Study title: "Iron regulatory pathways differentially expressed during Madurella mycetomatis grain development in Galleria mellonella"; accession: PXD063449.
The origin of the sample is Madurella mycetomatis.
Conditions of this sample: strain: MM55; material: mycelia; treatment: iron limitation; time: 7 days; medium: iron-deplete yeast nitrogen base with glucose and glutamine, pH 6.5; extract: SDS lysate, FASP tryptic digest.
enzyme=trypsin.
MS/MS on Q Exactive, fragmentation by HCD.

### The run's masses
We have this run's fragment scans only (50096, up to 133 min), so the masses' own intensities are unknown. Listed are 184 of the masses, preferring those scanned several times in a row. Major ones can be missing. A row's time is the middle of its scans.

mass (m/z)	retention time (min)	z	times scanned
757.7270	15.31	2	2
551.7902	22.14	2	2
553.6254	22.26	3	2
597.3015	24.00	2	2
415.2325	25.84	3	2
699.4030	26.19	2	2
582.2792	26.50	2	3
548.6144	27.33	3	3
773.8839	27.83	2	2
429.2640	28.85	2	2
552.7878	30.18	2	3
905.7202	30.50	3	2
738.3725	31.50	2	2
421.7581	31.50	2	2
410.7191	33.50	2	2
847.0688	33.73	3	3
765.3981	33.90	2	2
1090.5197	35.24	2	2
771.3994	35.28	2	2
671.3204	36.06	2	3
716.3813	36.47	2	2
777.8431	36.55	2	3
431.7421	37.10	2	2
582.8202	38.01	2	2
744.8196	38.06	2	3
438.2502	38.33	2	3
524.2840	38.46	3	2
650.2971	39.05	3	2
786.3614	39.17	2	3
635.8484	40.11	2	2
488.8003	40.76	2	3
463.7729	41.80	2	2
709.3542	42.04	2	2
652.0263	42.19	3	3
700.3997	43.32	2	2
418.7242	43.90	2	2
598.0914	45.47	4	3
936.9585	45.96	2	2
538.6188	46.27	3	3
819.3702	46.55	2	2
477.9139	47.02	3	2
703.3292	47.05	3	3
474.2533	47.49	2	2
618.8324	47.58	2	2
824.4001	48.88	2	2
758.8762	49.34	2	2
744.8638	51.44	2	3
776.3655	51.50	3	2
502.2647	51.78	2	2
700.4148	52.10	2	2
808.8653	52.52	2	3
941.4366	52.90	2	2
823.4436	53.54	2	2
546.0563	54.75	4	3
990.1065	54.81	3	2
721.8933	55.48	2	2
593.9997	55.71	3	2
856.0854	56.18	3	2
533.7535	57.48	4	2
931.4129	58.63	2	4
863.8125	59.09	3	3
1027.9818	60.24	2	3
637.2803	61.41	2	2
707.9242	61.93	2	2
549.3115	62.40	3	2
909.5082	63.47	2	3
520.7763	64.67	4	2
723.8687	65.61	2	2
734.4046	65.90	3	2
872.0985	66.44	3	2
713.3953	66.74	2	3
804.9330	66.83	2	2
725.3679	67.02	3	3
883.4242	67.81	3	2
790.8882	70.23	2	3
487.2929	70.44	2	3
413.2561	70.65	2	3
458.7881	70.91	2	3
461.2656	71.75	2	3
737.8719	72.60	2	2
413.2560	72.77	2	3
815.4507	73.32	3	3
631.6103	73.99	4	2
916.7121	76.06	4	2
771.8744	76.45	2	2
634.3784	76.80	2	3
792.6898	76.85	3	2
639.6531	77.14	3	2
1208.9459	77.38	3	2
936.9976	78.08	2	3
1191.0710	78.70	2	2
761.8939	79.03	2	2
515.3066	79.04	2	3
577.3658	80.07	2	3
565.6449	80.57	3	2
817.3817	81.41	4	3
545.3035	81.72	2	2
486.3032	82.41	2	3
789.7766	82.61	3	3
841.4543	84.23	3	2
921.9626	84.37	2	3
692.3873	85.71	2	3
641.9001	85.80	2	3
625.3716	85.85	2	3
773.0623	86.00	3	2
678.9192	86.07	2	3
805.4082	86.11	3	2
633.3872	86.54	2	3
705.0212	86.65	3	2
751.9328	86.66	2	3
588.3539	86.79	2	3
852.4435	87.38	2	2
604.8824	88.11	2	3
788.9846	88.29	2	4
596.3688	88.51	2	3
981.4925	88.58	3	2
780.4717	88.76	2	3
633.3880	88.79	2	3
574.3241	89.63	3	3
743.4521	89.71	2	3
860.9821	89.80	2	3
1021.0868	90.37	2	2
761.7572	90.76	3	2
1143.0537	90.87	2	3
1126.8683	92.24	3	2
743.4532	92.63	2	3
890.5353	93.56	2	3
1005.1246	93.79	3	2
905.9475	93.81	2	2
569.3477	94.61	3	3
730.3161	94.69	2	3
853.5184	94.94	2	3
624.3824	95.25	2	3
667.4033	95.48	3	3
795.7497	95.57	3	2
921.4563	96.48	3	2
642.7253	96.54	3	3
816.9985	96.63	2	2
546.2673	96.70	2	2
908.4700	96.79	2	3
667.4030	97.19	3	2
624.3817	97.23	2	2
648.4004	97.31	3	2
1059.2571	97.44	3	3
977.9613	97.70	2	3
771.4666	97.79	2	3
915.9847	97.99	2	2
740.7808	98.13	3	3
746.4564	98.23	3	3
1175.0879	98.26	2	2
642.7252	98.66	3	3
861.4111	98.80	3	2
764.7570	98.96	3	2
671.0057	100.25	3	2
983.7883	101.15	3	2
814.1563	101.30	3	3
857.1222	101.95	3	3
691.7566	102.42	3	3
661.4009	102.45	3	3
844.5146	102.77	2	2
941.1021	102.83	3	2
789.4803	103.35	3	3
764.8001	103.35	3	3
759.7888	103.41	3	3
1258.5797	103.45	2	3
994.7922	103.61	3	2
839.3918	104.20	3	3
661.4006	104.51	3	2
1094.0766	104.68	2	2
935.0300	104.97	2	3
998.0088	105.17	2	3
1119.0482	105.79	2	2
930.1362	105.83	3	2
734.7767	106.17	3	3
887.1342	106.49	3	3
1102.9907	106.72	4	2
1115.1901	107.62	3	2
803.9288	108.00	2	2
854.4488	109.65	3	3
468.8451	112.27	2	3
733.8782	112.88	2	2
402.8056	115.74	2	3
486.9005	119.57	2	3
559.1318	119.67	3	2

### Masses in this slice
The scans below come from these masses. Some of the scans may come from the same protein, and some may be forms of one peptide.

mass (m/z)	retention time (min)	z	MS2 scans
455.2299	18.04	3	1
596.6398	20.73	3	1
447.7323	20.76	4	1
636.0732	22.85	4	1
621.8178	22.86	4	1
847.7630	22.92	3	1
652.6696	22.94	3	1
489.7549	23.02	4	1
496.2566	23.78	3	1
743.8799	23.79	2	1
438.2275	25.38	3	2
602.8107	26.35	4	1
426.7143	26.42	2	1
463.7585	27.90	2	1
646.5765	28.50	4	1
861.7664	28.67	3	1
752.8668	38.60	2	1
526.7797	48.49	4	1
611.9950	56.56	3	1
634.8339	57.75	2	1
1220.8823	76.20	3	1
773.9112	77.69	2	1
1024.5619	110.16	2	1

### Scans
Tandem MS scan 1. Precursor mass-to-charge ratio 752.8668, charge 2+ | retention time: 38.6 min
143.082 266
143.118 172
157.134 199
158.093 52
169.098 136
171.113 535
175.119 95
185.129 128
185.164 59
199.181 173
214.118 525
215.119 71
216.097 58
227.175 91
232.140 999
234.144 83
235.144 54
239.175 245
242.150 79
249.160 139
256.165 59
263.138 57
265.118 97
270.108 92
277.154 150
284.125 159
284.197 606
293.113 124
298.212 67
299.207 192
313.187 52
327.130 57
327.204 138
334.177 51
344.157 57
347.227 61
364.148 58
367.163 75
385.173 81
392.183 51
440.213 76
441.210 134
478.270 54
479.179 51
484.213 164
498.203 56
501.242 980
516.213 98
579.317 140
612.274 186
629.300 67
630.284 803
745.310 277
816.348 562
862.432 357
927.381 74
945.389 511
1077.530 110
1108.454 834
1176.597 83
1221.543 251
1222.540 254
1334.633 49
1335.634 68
Fragment annotation: y1 +R = 175.119, y2 +G = 232.140, y5 +PGD = 501.242, y6 +E = 630.284, y7 +D = 745.310, y8 +A = 816.348, y9 +E = 945.389, y10 +Y = 1108.454, y11 +I = 1221.543, y12 +I = 1334.633, b2 +VA = 171.113, b3 +I = 284.197, y1-NH3 = 158.093, y5-NH3 = 484.213, y6-H2O = 612.274, y9-H2O = 927.381, a2 = 143.118, internal AI-CO = 157.134, internal AI = 185.129, internal II-CO = 199.181, internal II = 227.175, internal IY-CO = 249.160, internal YE-CO = 265.118, internal PGD = 270.108, internal IY = 277.154, internal EPG = 284.125, internal YE = 293.113, internal AII = 298.212, internal PGDG = 327.130, internal YEA = 364.148, internal YEAD = 479.179, y11 M+1 = 1222.540, y12 M+1 = 1335.634
Rank 1: VAIIYEADEPGDGR
Confidence: 99%

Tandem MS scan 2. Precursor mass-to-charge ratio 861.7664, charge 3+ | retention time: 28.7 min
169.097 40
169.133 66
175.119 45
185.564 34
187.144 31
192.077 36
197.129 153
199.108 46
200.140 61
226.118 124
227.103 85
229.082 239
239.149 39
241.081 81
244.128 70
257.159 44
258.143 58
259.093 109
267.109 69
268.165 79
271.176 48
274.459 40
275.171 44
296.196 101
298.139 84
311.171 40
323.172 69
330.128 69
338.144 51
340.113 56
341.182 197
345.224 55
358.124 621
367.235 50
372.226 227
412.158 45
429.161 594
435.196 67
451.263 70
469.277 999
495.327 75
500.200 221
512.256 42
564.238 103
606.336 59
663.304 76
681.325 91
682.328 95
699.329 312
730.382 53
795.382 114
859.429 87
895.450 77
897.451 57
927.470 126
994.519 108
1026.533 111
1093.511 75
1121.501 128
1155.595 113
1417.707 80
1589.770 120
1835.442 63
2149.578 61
Fragment annotation: y2 +QK = 275.171, y3 +P = 372.226, y4 +P = 469.277, y5 +H = 606.336, y8 +GTY = 927.470, y9 +V = 1026.533, y14 = 1589.770, y14^2+ = 795.382, b2 +[+42.0106]-GE = 229.082, b3 +E = 358.124, b4 +A = 429.161, b5 +A = 500.200, b7 +KA = 699.329, b9 +PV = 895.450, b10 +V = 994.519, y2-H2O = 257.159, y2-NH3 = 258.143, y4-H2O = 451.263, b3-H2O = 340.113, b7-H2O = 681.325, a3 = 330.128, internal AP = 169.097, internal PV-CO = 169.133, internal PV = 197.129, internal PE-CO = 199.108, internal AK = 200.140, internal PQ = 226.118, internal PE = 227.103, internal EE-H2O = 241.081, internal EE = 259.093, internal HE = 267.109, internal APV = 268.165, internal AAK = 271.176, internal PVV = 296.196, internal PEA = 298.139, internal PPQ = 323.172, internal EAH = 338.144, internal APVV = 367.235, internal PEAH = 435.196, internal PEAHE = 564.238
Rank 1: [+42.0106]-GEEAAKAPVVPEAHEVGTYHPPQK
Confidence: 99%

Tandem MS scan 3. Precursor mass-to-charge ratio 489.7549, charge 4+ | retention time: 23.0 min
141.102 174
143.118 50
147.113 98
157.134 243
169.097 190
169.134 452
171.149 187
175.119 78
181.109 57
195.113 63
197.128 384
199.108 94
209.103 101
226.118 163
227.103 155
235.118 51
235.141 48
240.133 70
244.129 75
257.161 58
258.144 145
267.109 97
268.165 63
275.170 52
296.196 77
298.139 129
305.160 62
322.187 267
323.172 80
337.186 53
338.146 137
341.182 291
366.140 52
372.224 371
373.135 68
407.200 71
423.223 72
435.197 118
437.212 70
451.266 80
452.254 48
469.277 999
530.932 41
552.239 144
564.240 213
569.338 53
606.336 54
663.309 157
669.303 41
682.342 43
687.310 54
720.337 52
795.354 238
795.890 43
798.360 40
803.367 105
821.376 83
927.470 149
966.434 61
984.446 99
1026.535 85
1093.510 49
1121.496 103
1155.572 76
Relative to scan 2, the neutral mass is about 627.29 Da lighter. Recurring here: that scan's y2, y3, y4, y5, y8 and y9. Moved by the same mass: that scan's b9 to 268.165 (b3 here).
Fragment annotation: y1 +K = 147.113, y2 +Q = 275.170, y3 +P = 372.224, y4 +P = 469.277, y4^2+ = 235.141, y5 +H = 606.336, y8 +GTY = 927.470, y9 +V = 1026.535, y10 +E = 1155.572, y12^2+ +AH = 682.342, b2 +AP = 169.097, b3 +V = 268.165, y2-H2O = 257.161, y2-NH3 = 258.144, y4-H2O = 451.266, y4-NH3 = 452.254, a2 = 141.102, internal PVV = 296.196, internal PEA = 298.139, internal PPQ = 323.172, internal EAH = 338.146, internal PEAH = 435.197, internal AHEV = 437.212, internal PEAHE = 564.240, internal PEAHEV = 663.309
Rank 1: APVVPEAHEVGTYHPPQK
Confidence: 99%

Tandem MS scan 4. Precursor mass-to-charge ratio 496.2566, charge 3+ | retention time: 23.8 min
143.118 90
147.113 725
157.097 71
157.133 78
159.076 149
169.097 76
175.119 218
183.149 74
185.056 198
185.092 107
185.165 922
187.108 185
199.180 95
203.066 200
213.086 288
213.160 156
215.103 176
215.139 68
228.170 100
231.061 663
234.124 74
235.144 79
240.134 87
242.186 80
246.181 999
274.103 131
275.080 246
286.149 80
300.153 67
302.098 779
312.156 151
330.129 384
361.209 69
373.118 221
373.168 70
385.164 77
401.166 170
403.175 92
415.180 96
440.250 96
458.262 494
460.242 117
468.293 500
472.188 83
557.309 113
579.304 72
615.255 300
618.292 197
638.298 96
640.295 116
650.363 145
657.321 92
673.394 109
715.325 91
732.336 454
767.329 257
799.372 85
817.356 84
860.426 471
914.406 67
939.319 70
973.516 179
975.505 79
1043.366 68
Fragment annotation: y1 +K = 147.113, y2 +V = 246.181, y3 +D = 361.209, y4 +P = 458.262, y5 +C[+57.0215] = 618.292, y6 +N = 732.336, y7 +K = 860.426, y8 +L = 973.516, b2 +IV = 213.160, y2-H2O = 228.170, y4-H2O = 440.250, a2 = 185.165, internal DDA = 302.098, internal PDV = 312.156, internal VDD = 330.129, internal C[+57.0215]PD = 373.118, internal VDDA = 401.166, internal KNC[+57.0215] = 403.175, internal DDAL = 415.180, internal C[+57.0215]PDV = 472.188
Rank 1: IVDDALKNC[+57.0215]PDVK
Confidence: 99%

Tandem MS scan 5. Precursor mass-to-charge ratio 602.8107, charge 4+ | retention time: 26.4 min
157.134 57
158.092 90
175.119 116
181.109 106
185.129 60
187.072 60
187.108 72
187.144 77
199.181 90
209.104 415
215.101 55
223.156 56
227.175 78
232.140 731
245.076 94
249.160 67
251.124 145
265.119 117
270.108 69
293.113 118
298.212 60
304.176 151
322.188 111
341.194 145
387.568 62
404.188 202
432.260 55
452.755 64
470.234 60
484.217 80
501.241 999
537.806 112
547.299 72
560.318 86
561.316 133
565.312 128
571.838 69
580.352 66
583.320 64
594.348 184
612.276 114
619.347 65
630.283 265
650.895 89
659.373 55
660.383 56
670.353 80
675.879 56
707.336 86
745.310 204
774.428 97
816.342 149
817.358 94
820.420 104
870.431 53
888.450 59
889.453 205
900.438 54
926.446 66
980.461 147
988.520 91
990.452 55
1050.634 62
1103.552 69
Against scan 1, this peptide measures about 903.49 Da heavier. Recurring here: that scan's y1, y2, y5, y6, y7 and y8.
Fragment annotation: y1 +R = 175.119, y2 +G = 232.140, y4 +GD = 404.188, y5 +P = 501.241, y5^2+ = 251.124, y6 +E = 630.283, y7 +D = 745.310, y8 +A = 816.342, b2 +HA = 209.104, b3 +I = 322.188, b5 +KD = 565.312, b8^2+ +PNK = 452.755, b10^2+ +VA = 537.806, b11^2+ +I = 594.348, b12^2+ +I = 650.895, y1-NH3 = 158.092, y5-NH3 = 484.217, y6-H2O = 612.276, b3-H2O = 304.176, b5-H2O = 547.299, a2 = 181.109, internal AI-CO = 157.134, internal AI = 185.129, internal AD = 187.072, internal II-CO = 199.181, internal II = 227.175, internal DE = 245.076, internal YE-CO = 265.119, internal PGD = 270.108, internal YE = 293.113, internal AII = 298.212
Rank 1: HAIKDPNKVAIIYEADEPGDGR
Confidence: 99%

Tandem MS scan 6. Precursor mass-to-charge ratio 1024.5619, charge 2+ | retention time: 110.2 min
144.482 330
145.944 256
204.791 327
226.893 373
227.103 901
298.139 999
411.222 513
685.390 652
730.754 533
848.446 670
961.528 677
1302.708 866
Fragment annotation: b7 = 685.390, b8 +Y = 848.446, b9 +L = 961.528, b12 +PMI = 1302.708, internal PE = 227.103, internal PEA = 298.139, internal IPEA = 411.222
Rank 1: KGDTVAIYLPMIPEALVAF
Confidence: 60%

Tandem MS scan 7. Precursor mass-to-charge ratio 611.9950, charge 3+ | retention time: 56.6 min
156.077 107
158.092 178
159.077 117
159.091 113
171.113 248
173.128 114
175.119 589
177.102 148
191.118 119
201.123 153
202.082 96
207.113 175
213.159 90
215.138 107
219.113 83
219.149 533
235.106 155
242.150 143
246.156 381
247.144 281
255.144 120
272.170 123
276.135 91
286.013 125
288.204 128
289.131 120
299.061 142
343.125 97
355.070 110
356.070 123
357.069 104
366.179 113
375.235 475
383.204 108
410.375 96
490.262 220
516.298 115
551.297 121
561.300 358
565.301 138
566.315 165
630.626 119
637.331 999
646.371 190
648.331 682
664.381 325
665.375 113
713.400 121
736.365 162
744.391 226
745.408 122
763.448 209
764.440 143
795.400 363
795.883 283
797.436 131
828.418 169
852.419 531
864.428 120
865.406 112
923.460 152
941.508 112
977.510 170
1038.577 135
Fragment annotation: y1 +R = 175.119, y2 +L = 288.204, y3 +S = 375.235, y4 +D = 490.262, y5 +A = 561.300, y6 +S = 648.331, y7 +F = 795.400, y8 +G = 852.419, y9 +A = 923.460, b2 +IG = 171.113, b3 +A = 242.150, b7 = 664.381, b8 +V = 763.448, b11 +FAG = 1038.577, y1-NH3 = 158.092, b7-H2O = 646.371, internal FAG = 276.135
Rank 1: IGAVHSVVFAGFSADSLR picked at isotope +1
Confidence: 99%

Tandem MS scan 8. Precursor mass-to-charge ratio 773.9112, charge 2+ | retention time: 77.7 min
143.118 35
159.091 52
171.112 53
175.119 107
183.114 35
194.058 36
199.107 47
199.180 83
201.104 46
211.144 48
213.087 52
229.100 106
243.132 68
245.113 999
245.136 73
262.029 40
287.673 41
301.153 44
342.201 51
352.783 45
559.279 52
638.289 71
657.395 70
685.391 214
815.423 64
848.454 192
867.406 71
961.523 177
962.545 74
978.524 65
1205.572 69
Fragment annotation: y2 +PE = 245.113, b3 +KGD = 301.153, b7 = 685.391, b8 +Y = 848.454, b9 +L = 961.523, a7 = 657.395, internal VA-CO = 143.118, internal VA = 171.112, internal PM-CO = 201.104, internal LP = 211.144, internal PM = 229.100
Rank 1: KGDTVAIYLPMIPE
Confidence: 85%

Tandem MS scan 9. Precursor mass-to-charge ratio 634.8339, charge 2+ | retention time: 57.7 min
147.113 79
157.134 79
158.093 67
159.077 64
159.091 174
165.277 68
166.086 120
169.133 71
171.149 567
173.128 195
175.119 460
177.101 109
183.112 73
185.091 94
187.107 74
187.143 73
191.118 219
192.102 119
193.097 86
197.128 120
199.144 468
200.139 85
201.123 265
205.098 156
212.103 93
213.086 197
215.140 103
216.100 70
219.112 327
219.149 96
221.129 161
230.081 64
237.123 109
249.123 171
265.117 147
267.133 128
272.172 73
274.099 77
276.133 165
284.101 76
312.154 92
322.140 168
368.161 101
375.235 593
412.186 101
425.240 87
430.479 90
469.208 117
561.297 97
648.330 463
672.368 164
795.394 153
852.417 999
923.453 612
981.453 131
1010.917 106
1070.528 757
Fragment annotation: y1 +R = 175.119, y3 +SL = 375.235, y5 +AD = 561.297, y6 +S = 648.330, y7 +F = 795.394, y8 +G = 852.417, y9 +A = 923.453, y10 +F = 1070.528, b2 +VV = 199.144, b10 = 981.453, y1-NH3 = 158.093, a2 = 171.149, internal SA = 159.077, internal SL-CO = 173.128, internal GF-CO = 177.101, internal SL-H2O = 183.112, internal FA-CO = 191.118, internal SL = 201.123, internal GF = 205.098, internal FA = 219.112, internal FAG = 276.133
Rank 1: VVFAGFSADSLR
Confidence: 99%

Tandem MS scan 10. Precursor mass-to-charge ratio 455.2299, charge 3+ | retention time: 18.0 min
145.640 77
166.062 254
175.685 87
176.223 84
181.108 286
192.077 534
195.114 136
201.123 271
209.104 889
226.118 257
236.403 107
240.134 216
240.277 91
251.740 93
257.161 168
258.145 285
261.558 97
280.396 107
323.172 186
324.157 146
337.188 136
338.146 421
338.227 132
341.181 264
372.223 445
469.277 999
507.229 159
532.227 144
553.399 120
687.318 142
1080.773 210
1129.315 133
Fragment annotation: y3 +PQK = 372.223, y4 +P = 469.277, b2 +AH = 209.104, b3 +E = 338.146, y2-H2O = 257.161, y2-NH3 = 258.145, a2 = 181.108, internal PP = 195.114, internal PQ = 226.118, internal PPQ = 323.172
Rank 1: AHEVGTYHPPQK
Confidence: 90%

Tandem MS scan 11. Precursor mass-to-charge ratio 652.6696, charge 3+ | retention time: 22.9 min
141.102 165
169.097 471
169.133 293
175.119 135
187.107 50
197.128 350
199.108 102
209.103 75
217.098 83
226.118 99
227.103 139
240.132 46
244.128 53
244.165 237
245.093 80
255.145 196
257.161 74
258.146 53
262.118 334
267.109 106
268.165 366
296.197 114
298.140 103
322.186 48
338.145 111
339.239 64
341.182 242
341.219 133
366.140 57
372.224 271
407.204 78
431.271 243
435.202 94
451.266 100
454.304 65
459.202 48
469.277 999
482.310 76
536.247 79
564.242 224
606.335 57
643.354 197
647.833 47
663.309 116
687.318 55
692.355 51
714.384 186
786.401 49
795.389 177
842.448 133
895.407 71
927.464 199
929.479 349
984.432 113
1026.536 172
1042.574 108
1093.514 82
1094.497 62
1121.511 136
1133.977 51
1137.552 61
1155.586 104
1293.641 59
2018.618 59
The same neutral mass as scan 3, in a different charge state and at about the same time. Shared peaks include scan 3's b2, b3, y3, y4, y5, y8, y9 and y10.
Fragment annotation: y3 +PQK = 372.224, y4 +P = 469.277, y5 +H = 606.335, y8 +GTY = 927.464, y9 +V = 1026.536, y10 +E = 1155.586, y14^2+ = 795.389, b2 +AP = 169.097, b3 +V = 268.165, y2-H2O = 257.161, y2-NH3 = 258.146, y4-H2O = 451.266, a2 = 141.102, internal PVV = 296.197, internal PEA = 298.140, internal EAH = 338.145, internal PEAH = 435.202, internal GTYH = 459.202, internal PEAHE = 564.242, internal PEAHEV = 663.309
Rank 1: APVVPEAHEVGTYHPPQK
Confidence: 99%

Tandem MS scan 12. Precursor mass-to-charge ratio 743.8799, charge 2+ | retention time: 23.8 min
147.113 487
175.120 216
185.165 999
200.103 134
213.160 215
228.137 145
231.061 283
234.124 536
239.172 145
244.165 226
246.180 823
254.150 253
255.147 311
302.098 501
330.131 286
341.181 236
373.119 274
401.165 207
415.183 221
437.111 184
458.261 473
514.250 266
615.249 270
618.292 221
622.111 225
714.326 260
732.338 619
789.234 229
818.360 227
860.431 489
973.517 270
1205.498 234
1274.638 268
Same neutral mass as scan 4, in a different charge state and at about the same time. Recurring here: that scan's b2, y1, y2, y4, y5, y6, y7 and y8.
Fragment annotation: y1 +K = 147.113, y2 +V = 246.180, y4 +PD = 458.261, y5 +C[+57.0215] = 618.292, y6 +N = 732.338, y7 +K = 860.431, y8 +L = 973.517, b2 +IV = 213.160, b5 +DDA = 514.250, y6-H2O = 714.326, a2 = 185.165, internal DD = 231.061, internal DDA = 302.098, internal VDD = 330.131, internal C[+57.0215]PD = 373.119, internal VDDA = 401.165, internal DDAL = 415.183
Rank 1: IVDDALKNC[+57.0215]PDVK
Confidence: 99%

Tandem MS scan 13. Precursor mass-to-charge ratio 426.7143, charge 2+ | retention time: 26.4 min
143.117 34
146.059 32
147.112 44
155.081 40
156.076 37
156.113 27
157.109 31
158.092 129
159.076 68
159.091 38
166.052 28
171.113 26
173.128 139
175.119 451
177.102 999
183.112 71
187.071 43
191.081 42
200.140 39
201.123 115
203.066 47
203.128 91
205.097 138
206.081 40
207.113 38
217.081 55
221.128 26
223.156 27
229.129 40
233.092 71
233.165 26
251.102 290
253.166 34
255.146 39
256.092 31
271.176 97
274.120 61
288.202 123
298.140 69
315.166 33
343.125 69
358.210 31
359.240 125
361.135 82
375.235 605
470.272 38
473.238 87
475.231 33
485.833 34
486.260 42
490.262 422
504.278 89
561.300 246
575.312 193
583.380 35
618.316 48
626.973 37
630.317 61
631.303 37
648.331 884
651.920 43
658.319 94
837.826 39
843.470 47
Against scan 9, the neutral mass is about 416.24 Da lighter. The peaks in common include scan 9's y1, y3, y5 and y6.
Fragment annotation: y1 +R = 175.119, y2 +L = 288.202, y3 +S = 375.235, y4 +D = 490.262, y5 +A = 561.300, y6 +S = 648.331, b2 +GF = 205.097, y1-H2O = 157.109, y1-NH3 = 158.092, y2-NH3 = 271.176, y3-NH3 = 358.210, y4-NH3 = 473.238, y6-H2O = 630.317, y6-NH3 = 631.303, b3-H2O = 274.120, a2 = 177.102, internal SA = 159.076, internal SL-CO = 173.128, internal SL-H2O = 183.112, internal AD = 187.071, internal SL = 201.123, internal DS = 203.066, internal SADS = 361.135
Rank 1: GFSADSLR
Confidence: 99%

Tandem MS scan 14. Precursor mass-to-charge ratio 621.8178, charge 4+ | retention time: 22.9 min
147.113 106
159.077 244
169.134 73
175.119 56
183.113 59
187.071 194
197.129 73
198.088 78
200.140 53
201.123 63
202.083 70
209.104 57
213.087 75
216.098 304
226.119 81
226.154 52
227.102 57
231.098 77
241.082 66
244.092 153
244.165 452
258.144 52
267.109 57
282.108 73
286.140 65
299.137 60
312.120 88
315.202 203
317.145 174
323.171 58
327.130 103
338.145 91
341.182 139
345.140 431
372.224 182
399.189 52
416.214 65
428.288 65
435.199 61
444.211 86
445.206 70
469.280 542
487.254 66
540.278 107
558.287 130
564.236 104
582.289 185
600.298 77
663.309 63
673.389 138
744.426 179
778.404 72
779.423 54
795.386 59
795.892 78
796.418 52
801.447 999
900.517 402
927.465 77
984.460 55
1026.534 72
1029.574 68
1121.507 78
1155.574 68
Relative to scan 3, this peptide measures about 528.25 Da heavier. Recurring here: scan 3's y1, y3, y4, y8, y9 and y10. Shifted by that mass: that scan's b3 to 796.418 (b8 here).
Fragment annotation: y1 +K = 147.113, y3 +PQ = 372.224, y4 +P = 469.280, y8 = 927.465, y9 +V = 1026.534, y10 +E = 1155.574, y14^2+ = 795.386, b6 = 600.298, b8 +PV = 796.418, y2-NH3 = 258.144, b2-H2O = 241.082, b3-H2O = 312.120, b6-H2O = 582.289, b8-H2O = 778.404, a2 = 231.098, internal EVG = 286.140, internal PPQ = 323.171, internal EAH = 338.145, internal PEAH = 435.199, internal PEAHE = 564.236, internal PEAHEV = 663.309, y14^2+ M+1 = 795.892
Rank 1: EEAAKAPVVPEAHEVGTYHPPQK
Confidence: 90%

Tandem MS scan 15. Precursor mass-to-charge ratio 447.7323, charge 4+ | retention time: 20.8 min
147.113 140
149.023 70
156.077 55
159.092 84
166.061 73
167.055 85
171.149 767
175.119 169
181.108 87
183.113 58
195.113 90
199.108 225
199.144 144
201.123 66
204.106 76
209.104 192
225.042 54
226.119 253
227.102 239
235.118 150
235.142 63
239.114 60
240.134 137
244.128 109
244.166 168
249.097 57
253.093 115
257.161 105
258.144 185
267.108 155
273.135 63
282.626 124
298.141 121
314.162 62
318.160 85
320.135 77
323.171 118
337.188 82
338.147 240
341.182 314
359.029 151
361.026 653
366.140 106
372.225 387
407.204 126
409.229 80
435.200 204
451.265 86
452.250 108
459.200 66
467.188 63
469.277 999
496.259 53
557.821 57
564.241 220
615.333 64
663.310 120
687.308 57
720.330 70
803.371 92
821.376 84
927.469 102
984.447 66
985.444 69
Relative to scan 11, this peptide measures about 168.09 Da lighter. The peaks in common include scan 11's y3, y4 and y8.
Fragment annotation: y1 +K = 147.113, y3 +PQ = 372.225, y4 +P = 469.277, y4^2+ = 235.142, y8 = 927.469, b2 +VV = 199.144, y2-H2O = 257.161, y2-NH3 = 258.144, y4-H2O = 451.265, y4-NH3 = 452.250, a2 = 171.149, internal PEA = 298.141, internal EAH-H2O = 320.135, internal PPQ = 323.171, internal EAH = 338.147, internal PEAH = 435.200, internal GTYH = 459.200, internal EAHE = 467.188, internal PEAHE = 564.241, internal PEAHEV = 663.310
Rank 1: VVPEAHEVGTYHPPQK
Confidence: 90%

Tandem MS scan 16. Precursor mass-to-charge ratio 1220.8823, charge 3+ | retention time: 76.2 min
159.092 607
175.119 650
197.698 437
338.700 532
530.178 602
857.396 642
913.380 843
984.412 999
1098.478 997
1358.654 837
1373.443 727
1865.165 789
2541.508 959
Fragment annotation: y1 +R = 175.119, y7 = 913.380, y8 +A = 984.412, y9 +N = 1098.478, immonium W = 159.092
Rank 1: DFETVHTGSLENGNNAWFLEGEINASYNC[+57.0215]VDR picked at isotope +2
Confidence: 50%
Could also be: DFETVHTGSLEN[+0.9840]GNNAWFLEGEINASYNC[+57.0215]VDR picked at isotope +1 [5%]

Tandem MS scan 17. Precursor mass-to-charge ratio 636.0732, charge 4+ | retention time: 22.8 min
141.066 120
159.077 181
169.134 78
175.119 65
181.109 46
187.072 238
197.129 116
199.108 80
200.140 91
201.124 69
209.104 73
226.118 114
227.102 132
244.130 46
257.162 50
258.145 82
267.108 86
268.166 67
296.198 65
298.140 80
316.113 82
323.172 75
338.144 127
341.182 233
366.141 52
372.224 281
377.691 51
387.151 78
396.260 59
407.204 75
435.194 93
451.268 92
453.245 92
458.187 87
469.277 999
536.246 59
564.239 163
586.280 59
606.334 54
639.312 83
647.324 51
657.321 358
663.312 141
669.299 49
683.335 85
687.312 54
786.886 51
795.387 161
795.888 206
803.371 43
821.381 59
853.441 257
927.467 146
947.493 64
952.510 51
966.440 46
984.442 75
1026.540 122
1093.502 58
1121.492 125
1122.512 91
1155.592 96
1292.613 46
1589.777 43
Relative to scan 2, the neutral mass is about 42.01 Da lighter. Recurring here: that scan's y3, y4, y5, y8, y9, y14 and y14^2+. Shifted by that mass: scan 2's b2 to 187.072, b3 to 316.113, b4 to 387.151, b5 to 458.187, b7 to 657.321.
Fragment annotation: y3 +PQK = 372.224, y4 +P = 469.277, y5 +H = 606.334, y8 +GTY = 927.467, y9 +V = 1026.540, y10 +E = 1155.592, y14 = 1589.777, y14^2+ = 795.387, b2 +GE = 187.072, b3 +E = 316.113, b4 +A = 387.151, b5 +A = 458.187, b6 +K = 586.280, b7 +A = 657.321, b8^2+ +P = 377.691, b9 +V = 853.441, b10 +V = 952.510, y2-H2O = 257.162, y2-NH3 = 258.145, y4-H2O = 451.268, b7-H2O = 639.312, a2 = 159.077, internal PV-CO = 169.134, internal AH-CO = 181.109, internal PV = 197.129, internal PE-CO = 199.108, internal AK = 200.140, internal AH = 209.104, internal PQ = 226.118, internal PE = 227.102, internal HE = 267.108, internal APV = 268.166, internal PVV = 296.198, internal PEA = 298.140, internal PPQ = 323.172, internal EAH = 338.144, internal KAPV = 396.260, internal PEAHE = 564.239, internal PEAHEV = 663.312, y14^2+ M+1 = 795.888
Rank 1: GEEAAKAPVVPEAHEVGTYHPPQK
Confidence: 99%

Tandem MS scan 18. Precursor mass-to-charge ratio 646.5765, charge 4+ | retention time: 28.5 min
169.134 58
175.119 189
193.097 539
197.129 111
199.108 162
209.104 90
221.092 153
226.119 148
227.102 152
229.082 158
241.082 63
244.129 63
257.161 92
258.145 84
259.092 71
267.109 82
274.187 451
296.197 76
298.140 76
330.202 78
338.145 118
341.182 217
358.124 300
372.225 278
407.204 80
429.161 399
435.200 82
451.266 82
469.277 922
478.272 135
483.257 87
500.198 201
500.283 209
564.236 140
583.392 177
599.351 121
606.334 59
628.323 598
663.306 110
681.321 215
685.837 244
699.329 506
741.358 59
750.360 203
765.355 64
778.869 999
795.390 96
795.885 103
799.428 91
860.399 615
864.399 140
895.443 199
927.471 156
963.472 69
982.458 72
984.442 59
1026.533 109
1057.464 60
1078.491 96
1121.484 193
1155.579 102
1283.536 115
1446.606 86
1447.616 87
Same neutral mass as scan 2, at another charge and at about the same time. Shared peaks include scan 2's b7, b9, y3, y4, y5, y8, y9 and y14^2+.
Fragment annotation: y3 +PQK = 372.225, y4 +P = 469.277, y5 +H = 606.334, y8 +GTY = 927.471, y9 +V = 1026.533, y10 +E = 1155.579, y14^2+ = 795.390, b2 +[+42.0106]-GE = 229.082, b3 +E = 358.124, b4 +A = 429.161, b5 +A = 500.198, b7 +KA = 699.329, b9 +PV = 895.443, y2-H2O = 257.161, y2-NH3 = 258.145, y4-H2O = 451.266, b7-H2O = 681.321, internal PVV = 296.197, internal PEA = 298.140, internal EAH = 338.145, internal PEAH = 435.200, internal PEAHEV = 663.306, y14^2+ M+1 = 795.885
Rank 1: [+42.0106]-GEEAAKAPVVPEAHEVGTYHPPQK
Confidence: 99%

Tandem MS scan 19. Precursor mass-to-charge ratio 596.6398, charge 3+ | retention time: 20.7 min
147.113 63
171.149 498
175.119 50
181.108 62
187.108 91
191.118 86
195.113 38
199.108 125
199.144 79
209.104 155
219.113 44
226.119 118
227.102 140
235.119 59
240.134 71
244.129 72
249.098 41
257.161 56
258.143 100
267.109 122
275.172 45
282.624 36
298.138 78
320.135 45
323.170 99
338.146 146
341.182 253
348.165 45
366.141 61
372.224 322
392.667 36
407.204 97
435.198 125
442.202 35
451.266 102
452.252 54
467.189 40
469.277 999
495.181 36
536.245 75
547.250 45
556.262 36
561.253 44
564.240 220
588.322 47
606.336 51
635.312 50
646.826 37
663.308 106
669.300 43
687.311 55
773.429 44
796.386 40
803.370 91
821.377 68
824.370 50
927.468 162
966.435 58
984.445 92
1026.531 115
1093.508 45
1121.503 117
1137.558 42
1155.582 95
Same neutral mass as scan 15, at another charge and at about the same time. Shared peaks include scan 15's b2, y1, y3, y4 and y8.
Fragment annotation: y1 +K = 147.113, y2 +Q = 275.172, y3 +P = 372.224, y4 +P = 469.277, y5 +H = 606.336, y8 +GTY = 927.468, y9 +V = 1026.531, y10 +E = 1155.582, y11^2+ +H = 646.826, b2 +VV = 199.144, y2-H2O = 257.161, y2-NH3 = 258.143, y4-H2O = 451.266, y4-NH3 = 452.252, y10-H2O = 1137.558, a2 = 171.149, internal AH-CO = 181.108, internal PP = 195.113, internal PE-CO = 199.108, internal AH = 209.104, internal PQ = 226.119, internal PE = 227.102, internal HP = 235.119, internal HE-H2O = 249.098, internal HE = 267.109, internal PEA = 298.138, internal EAH-H2O = 320.135, internal PPQ = 323.170, internal EAH = 338.146, internal PEAH = 435.198, internal EAHE = 467.189, internal PEAHE = 564.240, internal PEAHEV = 663.308
Rank 1: VVPEAHEVGTYHPPQK
Confidence: 99%

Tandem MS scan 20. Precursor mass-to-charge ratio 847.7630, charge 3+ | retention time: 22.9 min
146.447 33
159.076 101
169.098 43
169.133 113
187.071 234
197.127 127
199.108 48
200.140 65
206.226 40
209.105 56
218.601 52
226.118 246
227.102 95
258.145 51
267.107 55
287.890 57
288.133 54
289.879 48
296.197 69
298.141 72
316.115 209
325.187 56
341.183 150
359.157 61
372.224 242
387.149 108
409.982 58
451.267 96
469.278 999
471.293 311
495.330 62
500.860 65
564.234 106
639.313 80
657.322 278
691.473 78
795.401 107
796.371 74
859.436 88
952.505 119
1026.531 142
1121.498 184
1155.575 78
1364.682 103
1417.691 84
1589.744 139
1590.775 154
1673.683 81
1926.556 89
Same neutral mass as scan 17, at another charge and at about the same time. Recurring here: that scan's b7, b10, y3, y4, y9, y10, y14 and y14^2+.
Fragment annotation: y3 +PQK = 372.224, y4 +P = 469.278, y9 = 1026.531, y10 +E = 1155.575, y14 = 1589.744, y14^2+ = 795.401, b2 +GE = 187.071, b3 +E = 316.115, b4 +A = 387.149, b7 +AKA = 657.322, b10 +PVV = 952.505, y2-NH3 = 258.145, y4-H2O = 451.267, b7-H2O = 639.313, a2 = 159.076, a4 = 359.157, internal AP = 169.098, internal PV-CO = 169.133, internal PV = 197.127, internal PE-CO = 199.108, internal AK = 200.140, internal AH = 209.105, internal PQ = 226.118, internal PE = 227.102, internal HE = 267.107, internal PVV = 296.197, internal PEA = 298.141
Rank 1: GEEAAKAPVVPEAHEVGTYHPPQK
Confidence: 90%

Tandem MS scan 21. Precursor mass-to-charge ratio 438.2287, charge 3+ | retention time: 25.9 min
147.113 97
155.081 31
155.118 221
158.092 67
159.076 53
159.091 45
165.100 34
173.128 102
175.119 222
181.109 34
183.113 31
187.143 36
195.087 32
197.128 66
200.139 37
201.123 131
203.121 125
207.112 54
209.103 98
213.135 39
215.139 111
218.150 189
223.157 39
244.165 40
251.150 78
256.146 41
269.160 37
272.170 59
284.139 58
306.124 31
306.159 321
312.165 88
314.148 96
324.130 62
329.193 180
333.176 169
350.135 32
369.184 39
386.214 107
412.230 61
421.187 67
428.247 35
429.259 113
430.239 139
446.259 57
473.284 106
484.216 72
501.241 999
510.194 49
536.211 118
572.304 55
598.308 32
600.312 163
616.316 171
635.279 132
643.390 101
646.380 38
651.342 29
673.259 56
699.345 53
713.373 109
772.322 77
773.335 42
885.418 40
Fragment annotation: y1 +R = 175.119, y3 +PG = 329.193, y3^2+ = 165.100, y4 +T = 430.239, y5 +W = 616.316, y6 +P = 713.373, b3^2+ +RTG = 158.092, b4 +A = 386.214, b5 +D = 501.241, b6 +V = 600.312, y3-NH3 = 312.165, y4-H2O = 412.230, y4-NH3^2+ = 207.112, y5-H2O = 598.308, b4-NH3 = 369.184, b5-NH3 = 484.216, internal PG = 155.081, internal TG = 159.076, internal VP = 197.128, internal PW-CO = 256.146, internal PW = 284.139, immonium W = 159.091
Rank 1: RTGADVPWTPGR
Confidence: 99%

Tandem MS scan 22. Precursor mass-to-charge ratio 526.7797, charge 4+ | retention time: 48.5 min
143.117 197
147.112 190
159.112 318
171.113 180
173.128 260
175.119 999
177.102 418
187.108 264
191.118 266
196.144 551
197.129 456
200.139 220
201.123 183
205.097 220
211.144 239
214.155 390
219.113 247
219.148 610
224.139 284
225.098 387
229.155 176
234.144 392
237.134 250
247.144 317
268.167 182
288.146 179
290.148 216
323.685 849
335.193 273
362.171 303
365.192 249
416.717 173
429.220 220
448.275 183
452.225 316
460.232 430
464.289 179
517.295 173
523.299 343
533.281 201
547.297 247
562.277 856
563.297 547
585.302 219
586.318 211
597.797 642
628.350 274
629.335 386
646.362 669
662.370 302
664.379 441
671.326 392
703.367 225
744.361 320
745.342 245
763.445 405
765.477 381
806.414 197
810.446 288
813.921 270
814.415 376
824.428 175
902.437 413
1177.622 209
Fragment annotation: y1 +R = 175.119, y2 +D = 290.148, y5 +SLR = 646.362, y5^2+ = 323.685, y7^2+ +AD = 416.717, y8^2+ +S = 460.232, y10^2+ +GF = 562.277, y11^2+ +A = 597.797, y12^2+ +F = 671.326, y15^2+ +SVV = 813.921, b2 +IG = 171.113, b7 = 664.379, b8 +V = 763.445, y3-NH3 = 429.220, y5-H2O = 628.350, y5-NH3 = 629.335, y6-NH3 = 744.361, y7-H2O = 814.415, y8-NH3 = 902.437, b3-H2O = 224.139, b6-H2O = 547.297, a2 = 143.117, a3 = 214.155, internal SV-CO = 159.112, internal SL-CO = 173.128, internal GF-CO = 177.102, internal SV = 187.108, internal FA-CO = 191.118, internal SL = 201.123, internal GF = 205.097, internal FA = 219.113, internal VF-CO = 219.148, internal HS = 225.098, internal VH = 237.134, internal VF = 247.144, internal GAVH = 365.192
Rank 1: IGAVHSVVFAGFSADSLRDR
Confidence: 99%

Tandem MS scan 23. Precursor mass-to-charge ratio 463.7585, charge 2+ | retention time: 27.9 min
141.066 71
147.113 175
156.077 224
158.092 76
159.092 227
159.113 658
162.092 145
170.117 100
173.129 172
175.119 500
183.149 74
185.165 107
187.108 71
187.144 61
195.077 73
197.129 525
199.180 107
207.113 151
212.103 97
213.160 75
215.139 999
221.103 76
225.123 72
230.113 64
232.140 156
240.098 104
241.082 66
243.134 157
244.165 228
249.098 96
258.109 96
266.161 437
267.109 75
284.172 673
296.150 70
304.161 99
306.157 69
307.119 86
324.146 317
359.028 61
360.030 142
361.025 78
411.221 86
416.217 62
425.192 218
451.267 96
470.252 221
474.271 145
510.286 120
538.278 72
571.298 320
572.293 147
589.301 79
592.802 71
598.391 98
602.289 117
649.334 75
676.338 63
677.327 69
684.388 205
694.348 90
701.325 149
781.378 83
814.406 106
Fragment annotation: y1 +K = 147.113, y2 +H = 284.172, y3 +W = 470.252, y4 +T = 571.298, y5 +L = 684.388, b2 +EL = 243.134, y2-H2O = 266.161, b2-H2O = 225.123, a2 = 215.139, internal TWH = 425.192, internal LTWH = 538.278, immonium W = 159.092
Rank 1: ELLTWHK
Confidence: 80%

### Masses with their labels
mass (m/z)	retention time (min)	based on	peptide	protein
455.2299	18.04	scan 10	AHEVGTYHPPQK	Acetyl-coenzyme A synthetase (A0A175WGR3)
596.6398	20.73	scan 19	VVPEAHEVGTYHPPQK	Acetyl-coenzyme A synthetase (A0A175WGR3)
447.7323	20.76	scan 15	VVPEAHEVGTYHPPQK	Acetyl-coenzyme A synthetase (A0A175WGR3)
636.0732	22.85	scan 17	GEEAAKAPVVPEAHEVGTYHPPQK	Acetyl-coenzyme A synthetase (A0A175WGR3)
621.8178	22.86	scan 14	EEAAKAPVVPEAHEVGTYHPPQK	Acetyl-coenzyme A synthetase (A0A175WGR3)
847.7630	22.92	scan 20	GEEAAKAPVVPEAHEVGTYHPPQK	Acetyl-coenzyme A synthetase (A0A175WGR3)
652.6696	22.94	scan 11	APVVPEAHEVGTYHPPQK	Acetyl-coenzyme A synthetase (A0A175WGR3)
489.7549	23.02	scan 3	APVVPEAHEVGTYHPPQK	Acetyl-coenzyme A synthetase (A0A175WGR3)
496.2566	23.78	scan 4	IVDDALKNC[+57.0215]PDVK	Acetyl-coenzyme A synthetase (A0A175WGR3)
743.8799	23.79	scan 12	IVDDALKNC[+57.0215]PDVK	Acetyl-coenzyme A synthetase (A0A175WGR3)
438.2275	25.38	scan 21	RTGADVPWTPGR	Acetyl-coenzyme A synthetase (A0A175WGR3)
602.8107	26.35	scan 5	HAIKDPNKVAIIYEADEPGDGR	Acetyl-coenzyme A synthetase (A0A175WGR3)
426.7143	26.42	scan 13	GFSADSLR	Acetyl-coenzyme A synthetase (A0A175WGR3)
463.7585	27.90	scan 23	ELLTWHK (uncertain)	Acetyl-coenzyme A synthetase (A0A175WGR3), if the peptide is right
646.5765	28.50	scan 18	[+42.0106]-GEEAAKAPVVPEAHEVGTYHPPQK	Acetyl-coenzyme A synthetase (A0A175WGR3)
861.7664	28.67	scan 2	[+42.0106]-GEEAAKAPVVPEAHEVGTYHPPQK	Acetyl-coenzyme A synthetase (A0A175WGR3)
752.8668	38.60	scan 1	VAIIYEADEPGDGR	Acetyl-coenzyme A synthetase (A0A175WGR3)
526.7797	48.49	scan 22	IGAVHSVVFAGFSADSLRDR	Acetyl-coenzyme A synthetase (A0A175WGR3)
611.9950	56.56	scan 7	IGAVHSVVFAGFSADSLR picked at isotope +1	Acetyl-coenzyme A synthetase (A0A175WGR3)
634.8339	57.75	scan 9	VVFAGFSADSLR	Acetyl-coenzyme A synthetase (A0A175WGR3)
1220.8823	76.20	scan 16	DFETVHTGSLENGNNAWFLEGEINASYNC[+57.0215]VDR picked at isotope +2 (uncertain)	Acetyl-coenzyme A synthetase (A0A175WGR3), if the peptide is right
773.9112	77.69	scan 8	KGDTVAIYLPMIPE	Acetyl-coenzyme A synthetase (A0A175WGR3)
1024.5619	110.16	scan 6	KGDTVAIYLPMIPEALVAF (uncertain)	Acetyl-coenzyme A synthetase (A0A175WGR3), if the peptide is right

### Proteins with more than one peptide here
- Scans 1, 2, 3, 4, 5, 7, 8, 9, 10, 11, 12, 13, 14, 15, 17, 18, 19, 20, 21 and 22: 14 peptides of Acetyl-coenzyme A synthetase (MMYC01_200730, A0A175WGR3). These scans cover residues 2-25, 93-114, 139-152, 163-182, 209-221 and 228-239 of its 658 residues. Scans 6, 16 and 23 may belong here too.